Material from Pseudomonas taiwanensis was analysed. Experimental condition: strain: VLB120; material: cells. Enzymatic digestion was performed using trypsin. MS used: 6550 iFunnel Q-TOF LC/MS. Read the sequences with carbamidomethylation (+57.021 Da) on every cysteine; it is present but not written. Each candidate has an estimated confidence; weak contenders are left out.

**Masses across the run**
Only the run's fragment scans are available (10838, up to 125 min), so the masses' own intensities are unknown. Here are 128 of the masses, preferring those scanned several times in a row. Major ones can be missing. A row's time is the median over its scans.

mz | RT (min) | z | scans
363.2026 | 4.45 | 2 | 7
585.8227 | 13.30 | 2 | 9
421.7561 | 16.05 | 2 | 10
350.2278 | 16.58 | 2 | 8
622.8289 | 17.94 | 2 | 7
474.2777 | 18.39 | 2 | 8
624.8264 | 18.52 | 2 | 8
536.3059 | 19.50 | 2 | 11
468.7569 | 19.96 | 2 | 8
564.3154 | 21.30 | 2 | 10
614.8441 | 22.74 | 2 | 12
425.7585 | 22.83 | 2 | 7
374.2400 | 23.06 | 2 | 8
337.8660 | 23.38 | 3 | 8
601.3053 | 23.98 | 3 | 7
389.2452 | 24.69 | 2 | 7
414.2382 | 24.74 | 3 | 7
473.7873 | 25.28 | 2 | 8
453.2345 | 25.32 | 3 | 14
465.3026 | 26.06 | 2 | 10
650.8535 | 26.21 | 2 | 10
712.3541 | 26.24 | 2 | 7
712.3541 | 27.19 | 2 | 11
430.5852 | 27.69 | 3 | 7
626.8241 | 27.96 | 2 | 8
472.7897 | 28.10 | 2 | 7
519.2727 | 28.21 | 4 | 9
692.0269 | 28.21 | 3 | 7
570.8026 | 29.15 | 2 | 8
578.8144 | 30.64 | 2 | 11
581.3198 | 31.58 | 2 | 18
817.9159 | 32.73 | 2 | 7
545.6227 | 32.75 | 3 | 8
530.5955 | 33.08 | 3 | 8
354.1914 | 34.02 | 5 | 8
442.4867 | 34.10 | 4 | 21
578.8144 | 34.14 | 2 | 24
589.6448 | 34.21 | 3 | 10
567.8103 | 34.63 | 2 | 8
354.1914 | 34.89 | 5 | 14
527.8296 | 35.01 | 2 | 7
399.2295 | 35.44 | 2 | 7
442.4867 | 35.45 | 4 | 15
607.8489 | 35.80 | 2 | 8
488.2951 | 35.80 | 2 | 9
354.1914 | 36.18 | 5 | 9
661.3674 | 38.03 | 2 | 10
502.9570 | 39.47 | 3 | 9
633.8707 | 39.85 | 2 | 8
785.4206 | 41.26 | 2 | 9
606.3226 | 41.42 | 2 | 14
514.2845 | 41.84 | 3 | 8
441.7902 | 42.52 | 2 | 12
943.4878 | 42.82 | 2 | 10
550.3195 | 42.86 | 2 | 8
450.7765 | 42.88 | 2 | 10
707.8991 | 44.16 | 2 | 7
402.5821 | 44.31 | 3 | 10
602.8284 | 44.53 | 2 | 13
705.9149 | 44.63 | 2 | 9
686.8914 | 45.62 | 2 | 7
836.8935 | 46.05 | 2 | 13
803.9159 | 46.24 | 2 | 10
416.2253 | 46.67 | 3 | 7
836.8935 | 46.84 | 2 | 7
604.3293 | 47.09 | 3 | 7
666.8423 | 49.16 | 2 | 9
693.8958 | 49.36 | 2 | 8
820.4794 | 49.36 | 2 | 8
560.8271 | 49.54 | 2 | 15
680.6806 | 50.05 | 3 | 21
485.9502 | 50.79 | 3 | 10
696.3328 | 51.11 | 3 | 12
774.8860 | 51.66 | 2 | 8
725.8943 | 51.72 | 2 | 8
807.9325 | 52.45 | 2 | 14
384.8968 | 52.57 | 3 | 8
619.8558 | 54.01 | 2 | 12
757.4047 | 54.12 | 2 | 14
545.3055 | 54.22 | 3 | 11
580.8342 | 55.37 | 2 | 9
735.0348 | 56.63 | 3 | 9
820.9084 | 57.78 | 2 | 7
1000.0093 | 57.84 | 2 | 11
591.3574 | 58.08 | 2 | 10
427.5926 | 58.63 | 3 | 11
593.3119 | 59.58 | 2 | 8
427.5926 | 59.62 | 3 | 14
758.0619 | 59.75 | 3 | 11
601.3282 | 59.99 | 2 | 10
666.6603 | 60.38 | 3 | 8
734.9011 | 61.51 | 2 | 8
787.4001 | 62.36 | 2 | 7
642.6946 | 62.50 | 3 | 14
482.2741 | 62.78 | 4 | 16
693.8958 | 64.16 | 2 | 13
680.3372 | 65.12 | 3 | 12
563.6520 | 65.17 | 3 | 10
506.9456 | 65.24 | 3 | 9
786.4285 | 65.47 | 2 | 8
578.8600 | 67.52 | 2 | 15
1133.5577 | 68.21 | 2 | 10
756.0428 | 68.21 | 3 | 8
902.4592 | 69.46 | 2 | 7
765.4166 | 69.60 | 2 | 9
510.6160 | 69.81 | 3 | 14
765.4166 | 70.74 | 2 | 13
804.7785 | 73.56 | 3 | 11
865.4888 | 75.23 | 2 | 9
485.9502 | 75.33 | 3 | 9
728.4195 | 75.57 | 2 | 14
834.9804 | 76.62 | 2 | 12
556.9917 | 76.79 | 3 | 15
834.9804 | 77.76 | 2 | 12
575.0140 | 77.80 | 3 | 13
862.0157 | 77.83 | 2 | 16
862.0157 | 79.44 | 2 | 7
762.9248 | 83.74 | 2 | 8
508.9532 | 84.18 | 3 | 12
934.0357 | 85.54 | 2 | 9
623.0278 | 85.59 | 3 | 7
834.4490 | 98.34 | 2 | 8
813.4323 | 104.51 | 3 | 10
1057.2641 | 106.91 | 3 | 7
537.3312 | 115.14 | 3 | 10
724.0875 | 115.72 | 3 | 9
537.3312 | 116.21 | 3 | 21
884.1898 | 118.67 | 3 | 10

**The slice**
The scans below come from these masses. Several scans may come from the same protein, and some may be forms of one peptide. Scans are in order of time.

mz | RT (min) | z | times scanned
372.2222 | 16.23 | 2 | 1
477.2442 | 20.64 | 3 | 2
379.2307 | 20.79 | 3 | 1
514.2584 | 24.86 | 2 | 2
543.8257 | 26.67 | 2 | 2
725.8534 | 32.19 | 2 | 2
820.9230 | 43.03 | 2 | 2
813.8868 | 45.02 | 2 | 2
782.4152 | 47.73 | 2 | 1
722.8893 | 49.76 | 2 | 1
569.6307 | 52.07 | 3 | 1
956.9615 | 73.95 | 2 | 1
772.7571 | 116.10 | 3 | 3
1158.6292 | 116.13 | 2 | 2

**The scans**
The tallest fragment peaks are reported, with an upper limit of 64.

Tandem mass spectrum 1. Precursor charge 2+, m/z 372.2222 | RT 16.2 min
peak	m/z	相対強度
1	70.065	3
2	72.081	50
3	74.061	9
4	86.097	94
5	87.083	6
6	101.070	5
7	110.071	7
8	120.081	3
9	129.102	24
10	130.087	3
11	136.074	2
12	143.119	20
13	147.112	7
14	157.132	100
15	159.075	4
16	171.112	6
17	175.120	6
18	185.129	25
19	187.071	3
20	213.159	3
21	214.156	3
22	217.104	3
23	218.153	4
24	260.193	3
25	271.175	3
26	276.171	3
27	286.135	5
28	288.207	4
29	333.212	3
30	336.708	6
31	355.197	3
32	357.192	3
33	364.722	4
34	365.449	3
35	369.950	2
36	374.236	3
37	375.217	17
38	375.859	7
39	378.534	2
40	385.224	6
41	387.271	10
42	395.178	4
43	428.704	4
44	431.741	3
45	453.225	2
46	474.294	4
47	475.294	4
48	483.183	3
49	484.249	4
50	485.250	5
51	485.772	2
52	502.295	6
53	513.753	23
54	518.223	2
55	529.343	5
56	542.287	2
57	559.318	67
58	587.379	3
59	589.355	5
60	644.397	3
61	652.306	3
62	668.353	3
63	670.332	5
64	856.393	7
Assigned peaks:
mz,ion
175.120,y1
288.207,y2
387.271,y3
502.295,y4
559.318,y5
336.708,y6++
185.129,b2
271.175,y2-NH3
542.287,y5-NH3
157.132,a2
214.156,a3
143.119,int(IG-CO)
171.112,int(IG)
213.159,int(VL)
72.081,immonium V
86.097,immonium L/I
Proposed peptide: AIGDVLR, probability 0.90
From: DUF934 domain-containing protein (ICN73_15935, A0A7L9GAF4)

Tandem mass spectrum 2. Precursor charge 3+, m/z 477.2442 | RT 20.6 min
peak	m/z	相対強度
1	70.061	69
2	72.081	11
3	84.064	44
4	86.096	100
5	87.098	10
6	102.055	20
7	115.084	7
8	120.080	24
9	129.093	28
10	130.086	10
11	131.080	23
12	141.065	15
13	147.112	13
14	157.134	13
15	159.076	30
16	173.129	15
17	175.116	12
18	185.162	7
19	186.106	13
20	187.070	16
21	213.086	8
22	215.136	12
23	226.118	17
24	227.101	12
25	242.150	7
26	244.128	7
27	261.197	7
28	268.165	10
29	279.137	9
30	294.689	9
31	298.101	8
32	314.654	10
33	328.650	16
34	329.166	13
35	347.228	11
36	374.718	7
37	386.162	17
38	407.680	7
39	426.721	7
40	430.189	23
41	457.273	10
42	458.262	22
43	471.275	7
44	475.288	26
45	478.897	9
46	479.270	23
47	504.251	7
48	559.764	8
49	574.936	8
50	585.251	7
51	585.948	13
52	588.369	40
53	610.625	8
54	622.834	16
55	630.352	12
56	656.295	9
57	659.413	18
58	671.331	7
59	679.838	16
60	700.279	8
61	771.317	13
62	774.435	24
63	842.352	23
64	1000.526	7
Assigned peaks:
mz,ion
147.112,y1
347.228,y3
475.288,y4
588.369,y5
294.689,y5++
659.413,y6
774.435,y7
1000.526,y9
679.838,y12++
187.070,b2
430.189,b4
656.295,b6
328.650,b6++
771.317,b7
386.162,b7++
842.352,b8
130.086,y1-NH3
457.273,y4-H2O
458.262,y4-NH3
671.331,y12-NH3++
159.076,a2
213.086,int(DP)
227.101,int(PE)
242.150,int(LQ)
244.128,int(DK)
86.096,immonium L/I
102.055,immonium E
87.098,immonium L/I M+1
Proposed peptide: ADKDPEDALQSLK, probability 0.99
From: DUF934 domain-containing protein (ICN73_15935, A0A7L9GAF4)

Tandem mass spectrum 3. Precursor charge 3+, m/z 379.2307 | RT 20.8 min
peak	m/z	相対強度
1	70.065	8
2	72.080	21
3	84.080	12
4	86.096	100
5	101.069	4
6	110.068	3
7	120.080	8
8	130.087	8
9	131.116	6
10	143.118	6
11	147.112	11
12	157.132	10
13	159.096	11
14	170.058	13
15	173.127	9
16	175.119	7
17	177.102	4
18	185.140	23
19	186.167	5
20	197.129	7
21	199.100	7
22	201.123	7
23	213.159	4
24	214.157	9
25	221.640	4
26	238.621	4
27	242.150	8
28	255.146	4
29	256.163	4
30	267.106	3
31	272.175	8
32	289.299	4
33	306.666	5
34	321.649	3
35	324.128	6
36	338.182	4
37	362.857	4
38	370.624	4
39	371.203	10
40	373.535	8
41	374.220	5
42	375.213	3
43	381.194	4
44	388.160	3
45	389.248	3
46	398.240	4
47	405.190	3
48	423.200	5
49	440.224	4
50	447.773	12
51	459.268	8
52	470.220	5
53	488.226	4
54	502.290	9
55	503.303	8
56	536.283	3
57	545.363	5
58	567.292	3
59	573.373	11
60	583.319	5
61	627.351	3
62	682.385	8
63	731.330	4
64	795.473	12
Assigned peaks:
mz,ion
147.112,y1
583.319,y5
682.385,y6
795.473,y7
398.240,y7++
447.773,y8++
242.150,b2
130.087,y1-NH3
214.157,a2
324.128,int(DHA)
423.200,int(VDHA)
72.080,immonium V
84.080,immonium K-NH3
86.096,immonium L/I
101.069,immonium Q
Proposed peptide: IQVIVDHALK, probability 0.50; else LQVIVDHALK, probability 0.50
From: Peptidase (HU747_15065, A0ABR6V959)

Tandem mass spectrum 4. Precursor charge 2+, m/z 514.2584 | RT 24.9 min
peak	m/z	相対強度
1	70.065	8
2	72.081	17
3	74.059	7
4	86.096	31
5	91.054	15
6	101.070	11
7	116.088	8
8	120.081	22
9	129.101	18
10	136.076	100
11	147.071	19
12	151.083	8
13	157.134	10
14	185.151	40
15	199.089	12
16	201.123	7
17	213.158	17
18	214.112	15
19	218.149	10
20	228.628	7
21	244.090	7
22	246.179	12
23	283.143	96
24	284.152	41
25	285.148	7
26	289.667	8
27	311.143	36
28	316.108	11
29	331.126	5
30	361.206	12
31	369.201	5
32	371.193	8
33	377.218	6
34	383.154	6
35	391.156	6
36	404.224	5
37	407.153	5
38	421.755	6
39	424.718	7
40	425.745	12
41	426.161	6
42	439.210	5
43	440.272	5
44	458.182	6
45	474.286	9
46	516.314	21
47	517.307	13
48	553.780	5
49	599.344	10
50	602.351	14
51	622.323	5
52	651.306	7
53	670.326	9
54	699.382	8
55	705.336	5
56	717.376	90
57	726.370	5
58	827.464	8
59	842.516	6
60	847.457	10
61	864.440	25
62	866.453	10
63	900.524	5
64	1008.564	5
Assigned peaks:
mz,ion
246.179,y2
361.206,y3
474.286,y4
602.351,y6
717.376,y7
864.440,y8
311.143,b2
426.161,b3
129.101,y1-H2O
283.143,a2
244.090,int(DGA)
391.156,int(FDGA)
72.081,immonium V
86.096,immonium L/I
120.081,immonium F
136.076,immonium Y
Proposed peptide: YFDGALDVK, probability 0.99
From: Carbohydrate porin (HU747_07645, A0ABR6V4Q6)

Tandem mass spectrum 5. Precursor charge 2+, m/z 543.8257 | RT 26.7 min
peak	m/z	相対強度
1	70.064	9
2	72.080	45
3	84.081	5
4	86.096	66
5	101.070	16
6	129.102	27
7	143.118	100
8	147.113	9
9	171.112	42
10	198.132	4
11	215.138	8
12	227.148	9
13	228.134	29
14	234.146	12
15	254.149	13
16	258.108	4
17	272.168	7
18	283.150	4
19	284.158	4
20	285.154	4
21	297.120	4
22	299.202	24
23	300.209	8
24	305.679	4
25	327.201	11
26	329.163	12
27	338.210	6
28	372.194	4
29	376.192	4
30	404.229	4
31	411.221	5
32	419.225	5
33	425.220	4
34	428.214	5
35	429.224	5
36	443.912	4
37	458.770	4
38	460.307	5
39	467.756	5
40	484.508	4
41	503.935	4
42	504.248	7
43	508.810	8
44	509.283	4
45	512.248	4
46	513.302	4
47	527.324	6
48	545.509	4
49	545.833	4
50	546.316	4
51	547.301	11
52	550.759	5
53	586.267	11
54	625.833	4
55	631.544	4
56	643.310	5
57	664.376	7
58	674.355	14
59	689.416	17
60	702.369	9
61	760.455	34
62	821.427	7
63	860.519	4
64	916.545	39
Assigned peaks:
mz,ion
147.113,y1
234.146,y2
460.307,y4
689.416,y6
760.455,y7
916.545,y9
458.770,y9++
171.112,b2
228.134,b3
327.201,b4
129.102,y1-H2O
143.118,a2
72.080,immonium V
84.081,immonium K-NH3
86.096,immonium L/I
101.070,immonium Q
Proposed peptide: AVGVATQLLSK, probability 0.99
From: Methionine synthase (metH, A0ABR6V1T7)

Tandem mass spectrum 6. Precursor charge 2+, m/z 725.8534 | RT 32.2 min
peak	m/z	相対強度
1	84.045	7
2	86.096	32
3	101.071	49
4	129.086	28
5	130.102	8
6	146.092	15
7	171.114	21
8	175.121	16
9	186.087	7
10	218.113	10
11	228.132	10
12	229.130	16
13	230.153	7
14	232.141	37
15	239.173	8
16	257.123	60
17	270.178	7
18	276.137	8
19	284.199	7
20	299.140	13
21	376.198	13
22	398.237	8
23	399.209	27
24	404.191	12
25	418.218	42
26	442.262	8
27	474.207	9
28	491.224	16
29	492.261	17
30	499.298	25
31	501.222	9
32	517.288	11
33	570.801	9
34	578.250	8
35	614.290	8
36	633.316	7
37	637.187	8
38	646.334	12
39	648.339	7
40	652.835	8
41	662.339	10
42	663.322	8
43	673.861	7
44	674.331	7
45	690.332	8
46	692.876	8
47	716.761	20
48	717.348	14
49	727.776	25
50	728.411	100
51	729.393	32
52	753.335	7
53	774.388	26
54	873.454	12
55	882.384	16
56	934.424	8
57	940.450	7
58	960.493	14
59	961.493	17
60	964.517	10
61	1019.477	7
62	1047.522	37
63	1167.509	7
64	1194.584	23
Assigned peaks:
mz,ion
175.121,y1
232.141,y2
418.218,y3
517.288,y4
646.334,y5
774.388,y6
873.454,y7
960.493,y8
1047.522,y9
1194.584,y10
690.332,y12++
257.123,b3
404.191,b4
491.224,b5
578.250,b6
934.424,b9
474.207,b5-NH3
101.071,a2
229.130,a3
376.198,a4
717.348,precursor-NH3++
186.087,int(GQ)
228.132,int(VQ)
84.045,immonium E-H2O
Proposed peptide: AGQFSSVQEVWGR, probability 0.99
From: Carbohydrate porin (HU747_07645, A0ABR6V4Q6)

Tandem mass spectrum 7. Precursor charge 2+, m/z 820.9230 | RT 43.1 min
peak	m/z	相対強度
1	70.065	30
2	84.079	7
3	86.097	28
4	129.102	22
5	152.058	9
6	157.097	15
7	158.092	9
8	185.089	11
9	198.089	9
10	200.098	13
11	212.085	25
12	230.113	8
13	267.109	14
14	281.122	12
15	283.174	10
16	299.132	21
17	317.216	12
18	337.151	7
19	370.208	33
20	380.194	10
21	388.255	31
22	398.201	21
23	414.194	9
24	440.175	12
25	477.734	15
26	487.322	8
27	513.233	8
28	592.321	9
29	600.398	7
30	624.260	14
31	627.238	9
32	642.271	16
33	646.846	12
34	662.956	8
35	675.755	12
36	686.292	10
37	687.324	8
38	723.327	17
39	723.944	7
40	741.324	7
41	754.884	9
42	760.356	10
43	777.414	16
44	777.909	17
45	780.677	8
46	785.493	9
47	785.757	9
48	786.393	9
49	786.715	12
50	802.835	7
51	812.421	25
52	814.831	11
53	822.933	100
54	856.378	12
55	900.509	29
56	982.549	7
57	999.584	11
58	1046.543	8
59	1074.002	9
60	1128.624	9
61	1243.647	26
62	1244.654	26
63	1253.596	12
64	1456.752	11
Assigned peaks:
mz,ion
317.216,y3
388.255,y4
487.322,y5
600.398,y6
785.493,y8
900.509,y9
999.584,y10
1128.624,y11
1243.647,y12
1456.752,y15
777.414,y16++
185.089,b2
299.132,b4
398.201,b5
513.233,b6
642.271,b7
856.378,b9
1253.596,b13
129.102,y1-H2O
982.549,y10-NH3
281.122,b4-H2O
380.194,b5-H2O
624.260,b7-H2O
723.327,b8-H2O
157.097,a2
370.208,a5
812.421,precursor-NH3++
414.194,int(DNAL)
70.065,immonium P
84.079,immonium K-NH3
86.097,immonium L/I
777.909,y16++ M+1
1244.654,y12 M+1
Proposed peptide: SPGGVDEVDNALVAGLK, probability 0.99
From: Carbohydrate porin (HU747_07645, A0ABR6V4Q6)

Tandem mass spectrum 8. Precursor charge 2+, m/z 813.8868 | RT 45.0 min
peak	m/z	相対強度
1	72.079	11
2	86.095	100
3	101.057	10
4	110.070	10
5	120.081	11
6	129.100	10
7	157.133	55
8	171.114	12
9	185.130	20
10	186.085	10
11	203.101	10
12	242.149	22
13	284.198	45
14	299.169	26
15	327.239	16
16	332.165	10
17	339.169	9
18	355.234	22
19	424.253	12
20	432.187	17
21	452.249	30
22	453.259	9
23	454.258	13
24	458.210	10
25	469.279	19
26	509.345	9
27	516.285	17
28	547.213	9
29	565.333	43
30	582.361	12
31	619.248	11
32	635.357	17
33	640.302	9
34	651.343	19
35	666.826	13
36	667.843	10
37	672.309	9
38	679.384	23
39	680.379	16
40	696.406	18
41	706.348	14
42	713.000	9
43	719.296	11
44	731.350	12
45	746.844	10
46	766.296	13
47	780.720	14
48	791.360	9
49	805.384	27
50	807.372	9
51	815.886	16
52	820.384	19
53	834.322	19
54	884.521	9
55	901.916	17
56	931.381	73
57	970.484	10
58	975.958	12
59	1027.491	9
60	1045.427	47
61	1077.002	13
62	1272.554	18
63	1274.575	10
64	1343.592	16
Assigned peaks:
mz,ion
432.187,y3
547.213,y4
719.296,y6
834.322,y7
931.381,y8
1045.427,y9
1272.554,y11
1343.592,y12
672.309,y12++
171.114,b2
284.198,b3
355.234,b4
469.279,b5
582.361,b6
696.406,b7
666.826,b13++
731.350,b14++
452.249,b5-NH3
565.333,b6-NH3
679.384,b7-NH3
327.239,a4
805.384,precursor-NH3++
157.133,int(IA-CO)
185.130,int(IA)
242.149,int(GIA)
299.169,int(IAN)
86.095,immonium L/I
110.070,immonium H
120.081,immonium F
Proposed peptide: LGIANLNPDTADHEF, probability 0.99
From: Peptidase (HU747_15065, A0ABR6V959)

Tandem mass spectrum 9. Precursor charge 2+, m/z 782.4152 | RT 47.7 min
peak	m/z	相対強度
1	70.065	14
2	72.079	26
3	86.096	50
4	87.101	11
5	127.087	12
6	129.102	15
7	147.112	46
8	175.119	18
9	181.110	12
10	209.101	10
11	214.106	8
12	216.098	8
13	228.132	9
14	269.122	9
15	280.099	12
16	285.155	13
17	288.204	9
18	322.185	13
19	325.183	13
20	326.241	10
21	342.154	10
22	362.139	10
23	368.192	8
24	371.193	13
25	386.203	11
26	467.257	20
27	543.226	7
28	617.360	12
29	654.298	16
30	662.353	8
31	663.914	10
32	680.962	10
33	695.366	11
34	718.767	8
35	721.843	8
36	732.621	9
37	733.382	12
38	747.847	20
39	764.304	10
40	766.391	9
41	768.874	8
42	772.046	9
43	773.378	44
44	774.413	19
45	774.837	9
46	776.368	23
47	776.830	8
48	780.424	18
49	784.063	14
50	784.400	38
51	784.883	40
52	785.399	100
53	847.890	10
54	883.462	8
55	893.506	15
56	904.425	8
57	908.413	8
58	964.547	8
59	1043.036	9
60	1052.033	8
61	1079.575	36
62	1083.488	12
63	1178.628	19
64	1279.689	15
Assigned peaks:
mz,ion
175.119,y1
288.204,y2
617.360,y5
780.424,y6
893.506,y7
964.547,y8
1079.575,y9
1279.689,y11
285.155,b3
386.203,b4
695.366,y12-H2O++
368.192,b4-H2O
467.257,b5-H2O
129.102,a2
72.079,immonium V
86.096,immonium L/I
87.101,immonium L/I M+1
Proposed peptide: VGQTVDAIYTEVLR, probability 0.99
From: Uncharacterized protein (ICN73_22070, A0A7L9GE13)

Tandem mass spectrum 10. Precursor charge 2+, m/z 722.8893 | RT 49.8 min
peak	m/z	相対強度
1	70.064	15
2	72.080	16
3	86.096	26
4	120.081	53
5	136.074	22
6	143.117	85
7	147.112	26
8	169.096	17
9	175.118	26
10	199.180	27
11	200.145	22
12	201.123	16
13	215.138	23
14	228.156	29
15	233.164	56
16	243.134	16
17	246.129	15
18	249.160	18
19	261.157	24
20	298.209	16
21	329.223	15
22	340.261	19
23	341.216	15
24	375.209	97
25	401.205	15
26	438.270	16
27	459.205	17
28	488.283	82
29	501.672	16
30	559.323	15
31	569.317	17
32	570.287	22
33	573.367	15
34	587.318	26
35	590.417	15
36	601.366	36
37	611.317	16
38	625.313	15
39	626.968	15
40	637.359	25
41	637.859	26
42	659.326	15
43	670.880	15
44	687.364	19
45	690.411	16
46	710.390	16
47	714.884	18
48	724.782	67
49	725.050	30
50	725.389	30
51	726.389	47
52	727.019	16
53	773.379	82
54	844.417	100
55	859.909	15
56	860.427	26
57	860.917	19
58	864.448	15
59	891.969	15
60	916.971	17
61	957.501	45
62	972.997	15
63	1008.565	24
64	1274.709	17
Assigned peaks:
mz,ion
175.118,y1
587.318,y5
773.379,y7
844.417,y8
957.501,y9
261.157,b2
375.209,b3
488.283,b4
601.366,b5
570.287,y5-NH3
233.164,a2
341.216,int(LNL)
70.064,immonium P
86.096,immonium L/I
120.081,immonium F
Proposed peptide: FLNLIAGEPDISR, probability 0.99
From: Methionine synthase (metH, A0ABR6V1T7)

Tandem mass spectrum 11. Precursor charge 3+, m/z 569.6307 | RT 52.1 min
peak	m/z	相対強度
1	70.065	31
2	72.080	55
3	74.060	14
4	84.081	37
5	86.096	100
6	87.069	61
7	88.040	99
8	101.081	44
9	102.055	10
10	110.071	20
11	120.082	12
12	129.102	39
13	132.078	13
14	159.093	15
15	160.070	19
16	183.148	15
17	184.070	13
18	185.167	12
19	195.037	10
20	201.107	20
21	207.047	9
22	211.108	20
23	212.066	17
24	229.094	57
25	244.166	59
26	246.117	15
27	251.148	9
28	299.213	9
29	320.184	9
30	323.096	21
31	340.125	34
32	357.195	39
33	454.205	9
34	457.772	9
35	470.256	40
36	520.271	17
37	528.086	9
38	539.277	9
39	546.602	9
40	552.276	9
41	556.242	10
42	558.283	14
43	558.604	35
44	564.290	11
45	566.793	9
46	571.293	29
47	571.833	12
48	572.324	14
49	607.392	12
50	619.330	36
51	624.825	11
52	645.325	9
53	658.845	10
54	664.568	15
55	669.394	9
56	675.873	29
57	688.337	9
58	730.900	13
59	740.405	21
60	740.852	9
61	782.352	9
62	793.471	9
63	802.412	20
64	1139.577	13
Assigned peaks:
mz,ion
74.060,y1++
244.166,y2
607.392,y5
793.471,y6
619.330,y10++
675.873,y11++
229.094,b2
129.102,y1-H2O
730.900,y12-H2O++
212.066,b2-NH3
340.125,b3-NH3
552.276,b5-NH3
70.065,immonium P
72.080,immonium V
84.081,immonium K-NH3
86.096,immonium L/I
88.040,immonium D
102.055,immonium E
110.071,immonium H
159.093,immonium W
Proposed peptide: NNQIVDETWHLLPK, probability 0.50; else NNQLVDETWHLLPK, probability 0.50
From: DUF934 domain-containing protein (ICN73_15935, A0A7L9GAF4)

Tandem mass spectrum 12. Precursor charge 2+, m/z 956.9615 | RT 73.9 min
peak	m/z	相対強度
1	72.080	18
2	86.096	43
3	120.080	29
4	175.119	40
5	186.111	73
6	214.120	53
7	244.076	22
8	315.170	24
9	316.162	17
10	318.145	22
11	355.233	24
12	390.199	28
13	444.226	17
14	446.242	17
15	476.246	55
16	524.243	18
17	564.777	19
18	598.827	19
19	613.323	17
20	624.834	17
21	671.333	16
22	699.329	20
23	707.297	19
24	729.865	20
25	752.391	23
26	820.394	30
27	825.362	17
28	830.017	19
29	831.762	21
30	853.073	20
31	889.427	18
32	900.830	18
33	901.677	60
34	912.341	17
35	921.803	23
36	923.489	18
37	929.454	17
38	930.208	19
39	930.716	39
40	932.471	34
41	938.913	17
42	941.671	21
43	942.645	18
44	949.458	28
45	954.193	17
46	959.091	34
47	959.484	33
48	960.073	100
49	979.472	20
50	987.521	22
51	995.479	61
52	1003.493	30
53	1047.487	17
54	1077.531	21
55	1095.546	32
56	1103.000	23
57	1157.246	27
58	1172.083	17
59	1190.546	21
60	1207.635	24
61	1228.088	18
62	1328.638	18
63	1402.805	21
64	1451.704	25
Assigned peaks:
mz,ion
175.119,y1
476.246,y4
752.391,y6
995.479,y8
1207.635,y10
1451.704,y12
214.120,b2
315.170,b3
1047.487,b9
1077.531,y9-NH3
444.226,b4-H2O
72.080,immonium V
86.096,immonium L/I
120.080,immonium F
Proposed peptide: NVTFDELVENYIEATR, probability 0.99
From: Methionine synthase (metH, A0ABR6V1T7)

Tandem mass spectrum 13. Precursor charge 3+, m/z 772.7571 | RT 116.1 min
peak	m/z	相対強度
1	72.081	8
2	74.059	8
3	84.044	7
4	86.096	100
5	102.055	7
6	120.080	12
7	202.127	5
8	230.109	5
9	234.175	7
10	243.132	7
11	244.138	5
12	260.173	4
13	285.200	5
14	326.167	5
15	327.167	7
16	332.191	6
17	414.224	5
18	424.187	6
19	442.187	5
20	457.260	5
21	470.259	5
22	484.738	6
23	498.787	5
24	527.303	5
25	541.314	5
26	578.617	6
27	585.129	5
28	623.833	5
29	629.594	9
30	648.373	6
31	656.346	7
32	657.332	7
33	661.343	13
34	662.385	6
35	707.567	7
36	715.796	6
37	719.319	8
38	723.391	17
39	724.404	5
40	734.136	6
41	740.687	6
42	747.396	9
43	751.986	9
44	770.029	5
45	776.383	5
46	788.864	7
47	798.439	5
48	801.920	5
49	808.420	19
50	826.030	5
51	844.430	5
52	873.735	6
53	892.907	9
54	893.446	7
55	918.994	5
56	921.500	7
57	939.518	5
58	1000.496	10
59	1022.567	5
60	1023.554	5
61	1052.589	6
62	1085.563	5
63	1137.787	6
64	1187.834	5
Assigned peaks:
mz,ion
74.059,y1++
332.191,y3
661.343,y6
808.420,y7
921.500,y8
1022.567,y9
470.259,b5
939.518,b10
1052.589,b11
623.833,y11-H2O++
84.044,immonium E-H2O
86.096,immonium L/I
102.055,immonium E
120.080,immonium F
Proposed peptide: GLIEGGADLLLIETIFDTLNAK, probability 0.45; else GLIEGGADLILIETIFDTLNAK, probability 0.45
From: Methionine synthase (metH, A0ABR6V1T7)

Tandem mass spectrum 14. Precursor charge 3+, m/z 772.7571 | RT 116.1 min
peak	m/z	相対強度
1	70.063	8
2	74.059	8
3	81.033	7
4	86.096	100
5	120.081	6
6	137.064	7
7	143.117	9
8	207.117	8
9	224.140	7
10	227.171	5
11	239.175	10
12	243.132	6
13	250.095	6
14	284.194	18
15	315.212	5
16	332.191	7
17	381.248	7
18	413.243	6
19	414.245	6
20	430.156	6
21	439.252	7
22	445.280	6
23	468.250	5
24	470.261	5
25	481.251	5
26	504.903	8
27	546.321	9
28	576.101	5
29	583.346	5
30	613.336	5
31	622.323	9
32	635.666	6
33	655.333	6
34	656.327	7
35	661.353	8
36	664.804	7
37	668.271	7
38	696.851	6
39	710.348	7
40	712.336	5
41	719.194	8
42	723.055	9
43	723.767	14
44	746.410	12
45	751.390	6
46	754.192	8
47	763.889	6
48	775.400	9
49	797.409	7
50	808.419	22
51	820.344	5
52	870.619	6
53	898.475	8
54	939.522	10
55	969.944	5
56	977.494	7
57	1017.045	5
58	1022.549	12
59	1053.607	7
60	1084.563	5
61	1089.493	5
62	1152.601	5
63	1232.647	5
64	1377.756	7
Assigned peaks:
mz,ion
74.059,y1++
332.191,y3
445.280,y4
546.321,y5
661.353,y6
808.419,y7
1022.549,y9
1377.756,y12
1017.045,y19++
284.194,b3
413.243,b4
470.261,b5
939.522,b10
143.117,a2
243.132,int(IE)
86.096,immonium L/I
120.081,immonium F
Proposed peptide: GLIEGGADLLLIETIFDTLNAK, probability 0.50; else GLIEGGADLILIETIFDTLNAK, probability 0.50
From: Methionine synthase (metH, A0ABR6V1T7)

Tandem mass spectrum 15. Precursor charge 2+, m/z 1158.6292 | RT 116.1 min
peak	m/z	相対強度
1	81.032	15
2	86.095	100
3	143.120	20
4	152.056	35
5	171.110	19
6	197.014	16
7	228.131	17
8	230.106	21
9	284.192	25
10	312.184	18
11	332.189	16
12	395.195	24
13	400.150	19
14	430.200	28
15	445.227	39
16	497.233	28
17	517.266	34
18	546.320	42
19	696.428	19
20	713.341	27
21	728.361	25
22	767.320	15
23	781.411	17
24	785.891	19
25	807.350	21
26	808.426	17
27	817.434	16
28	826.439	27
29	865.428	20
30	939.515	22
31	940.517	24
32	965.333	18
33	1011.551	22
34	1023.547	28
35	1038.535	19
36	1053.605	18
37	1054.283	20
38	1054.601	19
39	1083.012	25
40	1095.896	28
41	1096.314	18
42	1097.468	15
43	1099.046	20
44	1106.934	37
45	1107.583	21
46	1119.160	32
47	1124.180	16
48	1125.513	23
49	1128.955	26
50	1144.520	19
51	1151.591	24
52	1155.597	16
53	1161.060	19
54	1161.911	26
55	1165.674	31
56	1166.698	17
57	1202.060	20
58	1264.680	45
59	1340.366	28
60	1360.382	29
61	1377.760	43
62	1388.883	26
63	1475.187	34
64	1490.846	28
Assigned peaks:
mz,ion
332.189,y3
546.320,y5
808.426,y7
1151.591,y10
1264.680,y11
1377.760,y12
1490.846,y13
171.110,b2
284.192,b3
713.341,b8
826.439,b9
939.515,b10
1165.674,b12
143.120,a2
86.095,immonium L/I
940.517,b10 M+1
Proposed peptide: GLIEGGADLLLIETIFDTLNAK, probability 0.45; else GLIEGGADLILIETIFDTLNAK, probability 0.45
From: Methionine synthase (metH, A0ABR6V1T7)

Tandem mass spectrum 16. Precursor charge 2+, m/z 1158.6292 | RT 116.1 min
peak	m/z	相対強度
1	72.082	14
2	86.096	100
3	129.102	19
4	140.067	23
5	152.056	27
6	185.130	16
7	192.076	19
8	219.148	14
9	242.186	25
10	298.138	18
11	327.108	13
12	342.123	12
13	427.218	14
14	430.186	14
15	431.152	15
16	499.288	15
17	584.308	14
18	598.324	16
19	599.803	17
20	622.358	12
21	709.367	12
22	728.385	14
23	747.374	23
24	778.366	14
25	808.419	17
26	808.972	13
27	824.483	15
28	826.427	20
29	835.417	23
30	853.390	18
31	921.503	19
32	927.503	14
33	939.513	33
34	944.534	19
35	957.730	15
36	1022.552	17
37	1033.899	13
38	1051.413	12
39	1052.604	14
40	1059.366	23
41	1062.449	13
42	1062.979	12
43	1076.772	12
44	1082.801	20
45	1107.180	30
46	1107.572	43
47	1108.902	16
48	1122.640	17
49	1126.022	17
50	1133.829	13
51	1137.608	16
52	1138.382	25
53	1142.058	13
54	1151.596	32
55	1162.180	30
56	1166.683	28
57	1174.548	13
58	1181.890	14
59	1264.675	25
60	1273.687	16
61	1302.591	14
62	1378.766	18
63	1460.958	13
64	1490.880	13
Assigned peaks:
mz,ion
808.419,y7
921.503,y8
1022.552,y9
1151.596,y10
1264.675,y11
598.324,b7
826.427,b9
939.513,b10
1052.604,b11
129.102,y1-H2O
86.096,immonium L/I
Proposed peptide: GLIEGGADLLLIETIFDTLNAK, probability 0.45; else GLIEGGADLILIETIFDTLNAK, probability 0.45
From: Methionine synthase (metH, A0ABR6V1T7)

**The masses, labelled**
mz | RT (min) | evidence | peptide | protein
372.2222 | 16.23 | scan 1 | AIGDVLR | DUF934 domain-containing protein (A0A7L9GAF4)
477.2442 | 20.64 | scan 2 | ADKDPEDALQSLK | DUF934 domain-containing protein (A0A7L9GAF4)
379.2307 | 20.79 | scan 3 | IQVIVDHALK (I or L uncertain) | Peptidase (A0ABR6V959)
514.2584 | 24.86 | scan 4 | YFDGALDVK | Carbohydrate porin (A0ABR6V4Q6)
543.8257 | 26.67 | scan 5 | AVGVATQLLSK | metH
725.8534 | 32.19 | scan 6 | AGQFSSVQEVWGR | Carbohydrate porin (A0ABR6V4Q6)
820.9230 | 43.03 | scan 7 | SPGGVDEVDNALVAGLK | Carbohydrate porin (A0ABR6V4Q6)
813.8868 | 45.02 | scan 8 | LGIANLNPDTADHEF | Peptidase (A0ABR6V959)
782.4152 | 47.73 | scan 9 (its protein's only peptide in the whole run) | VGQTVDAIYTEVLR | Uncharacterized protein (A0A7L9GE13) (rests on one peptide)
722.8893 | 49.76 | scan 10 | FLNLIAGEPDISR | metH
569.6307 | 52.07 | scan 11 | NNQIVDETWHLLPK (I or L uncertain) | DUF934 domain-containing protein (A0A7L9GAF4)
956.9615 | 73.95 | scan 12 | NVTFDELVENYIEATR | metH
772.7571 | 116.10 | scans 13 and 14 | GLIEGGADLLLIETIFDTLNAK (I or L uncertain) | metH
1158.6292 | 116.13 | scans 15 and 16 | GLIEGGADLLLIETIFDTLNAK (I or L uncertain) | metH

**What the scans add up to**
- Scans 1, 2 and 11: 3 peptides of DUF934 domain-containing protein (ICN73_15935, A0A7L9GAF4). These scans cover residues 7-20, 108-114 and 132-144 of its 164 residues.
- Scans 3 and 8: 2 peptides of Peptidase (HU747_15065, A0ABR6V959). These scans cover residues 382-391 and 431-445 of its 445 residues.
- Scans 4, 6 and 7: 3 peptides of Carbohydrate porin (HU747_07645, A0ABR6V4Q6). These scans cover residues 127-139, 154-162 and 429-445 of its 450 residues.
- Scans 5, 10, 12, 13, 14, 15 and 16: 4 peptides of Methionine synthase (metH, A0ABR6V1T7). These scans cover residues 156-193, 419-431 and 866-876 of its 1235 residues.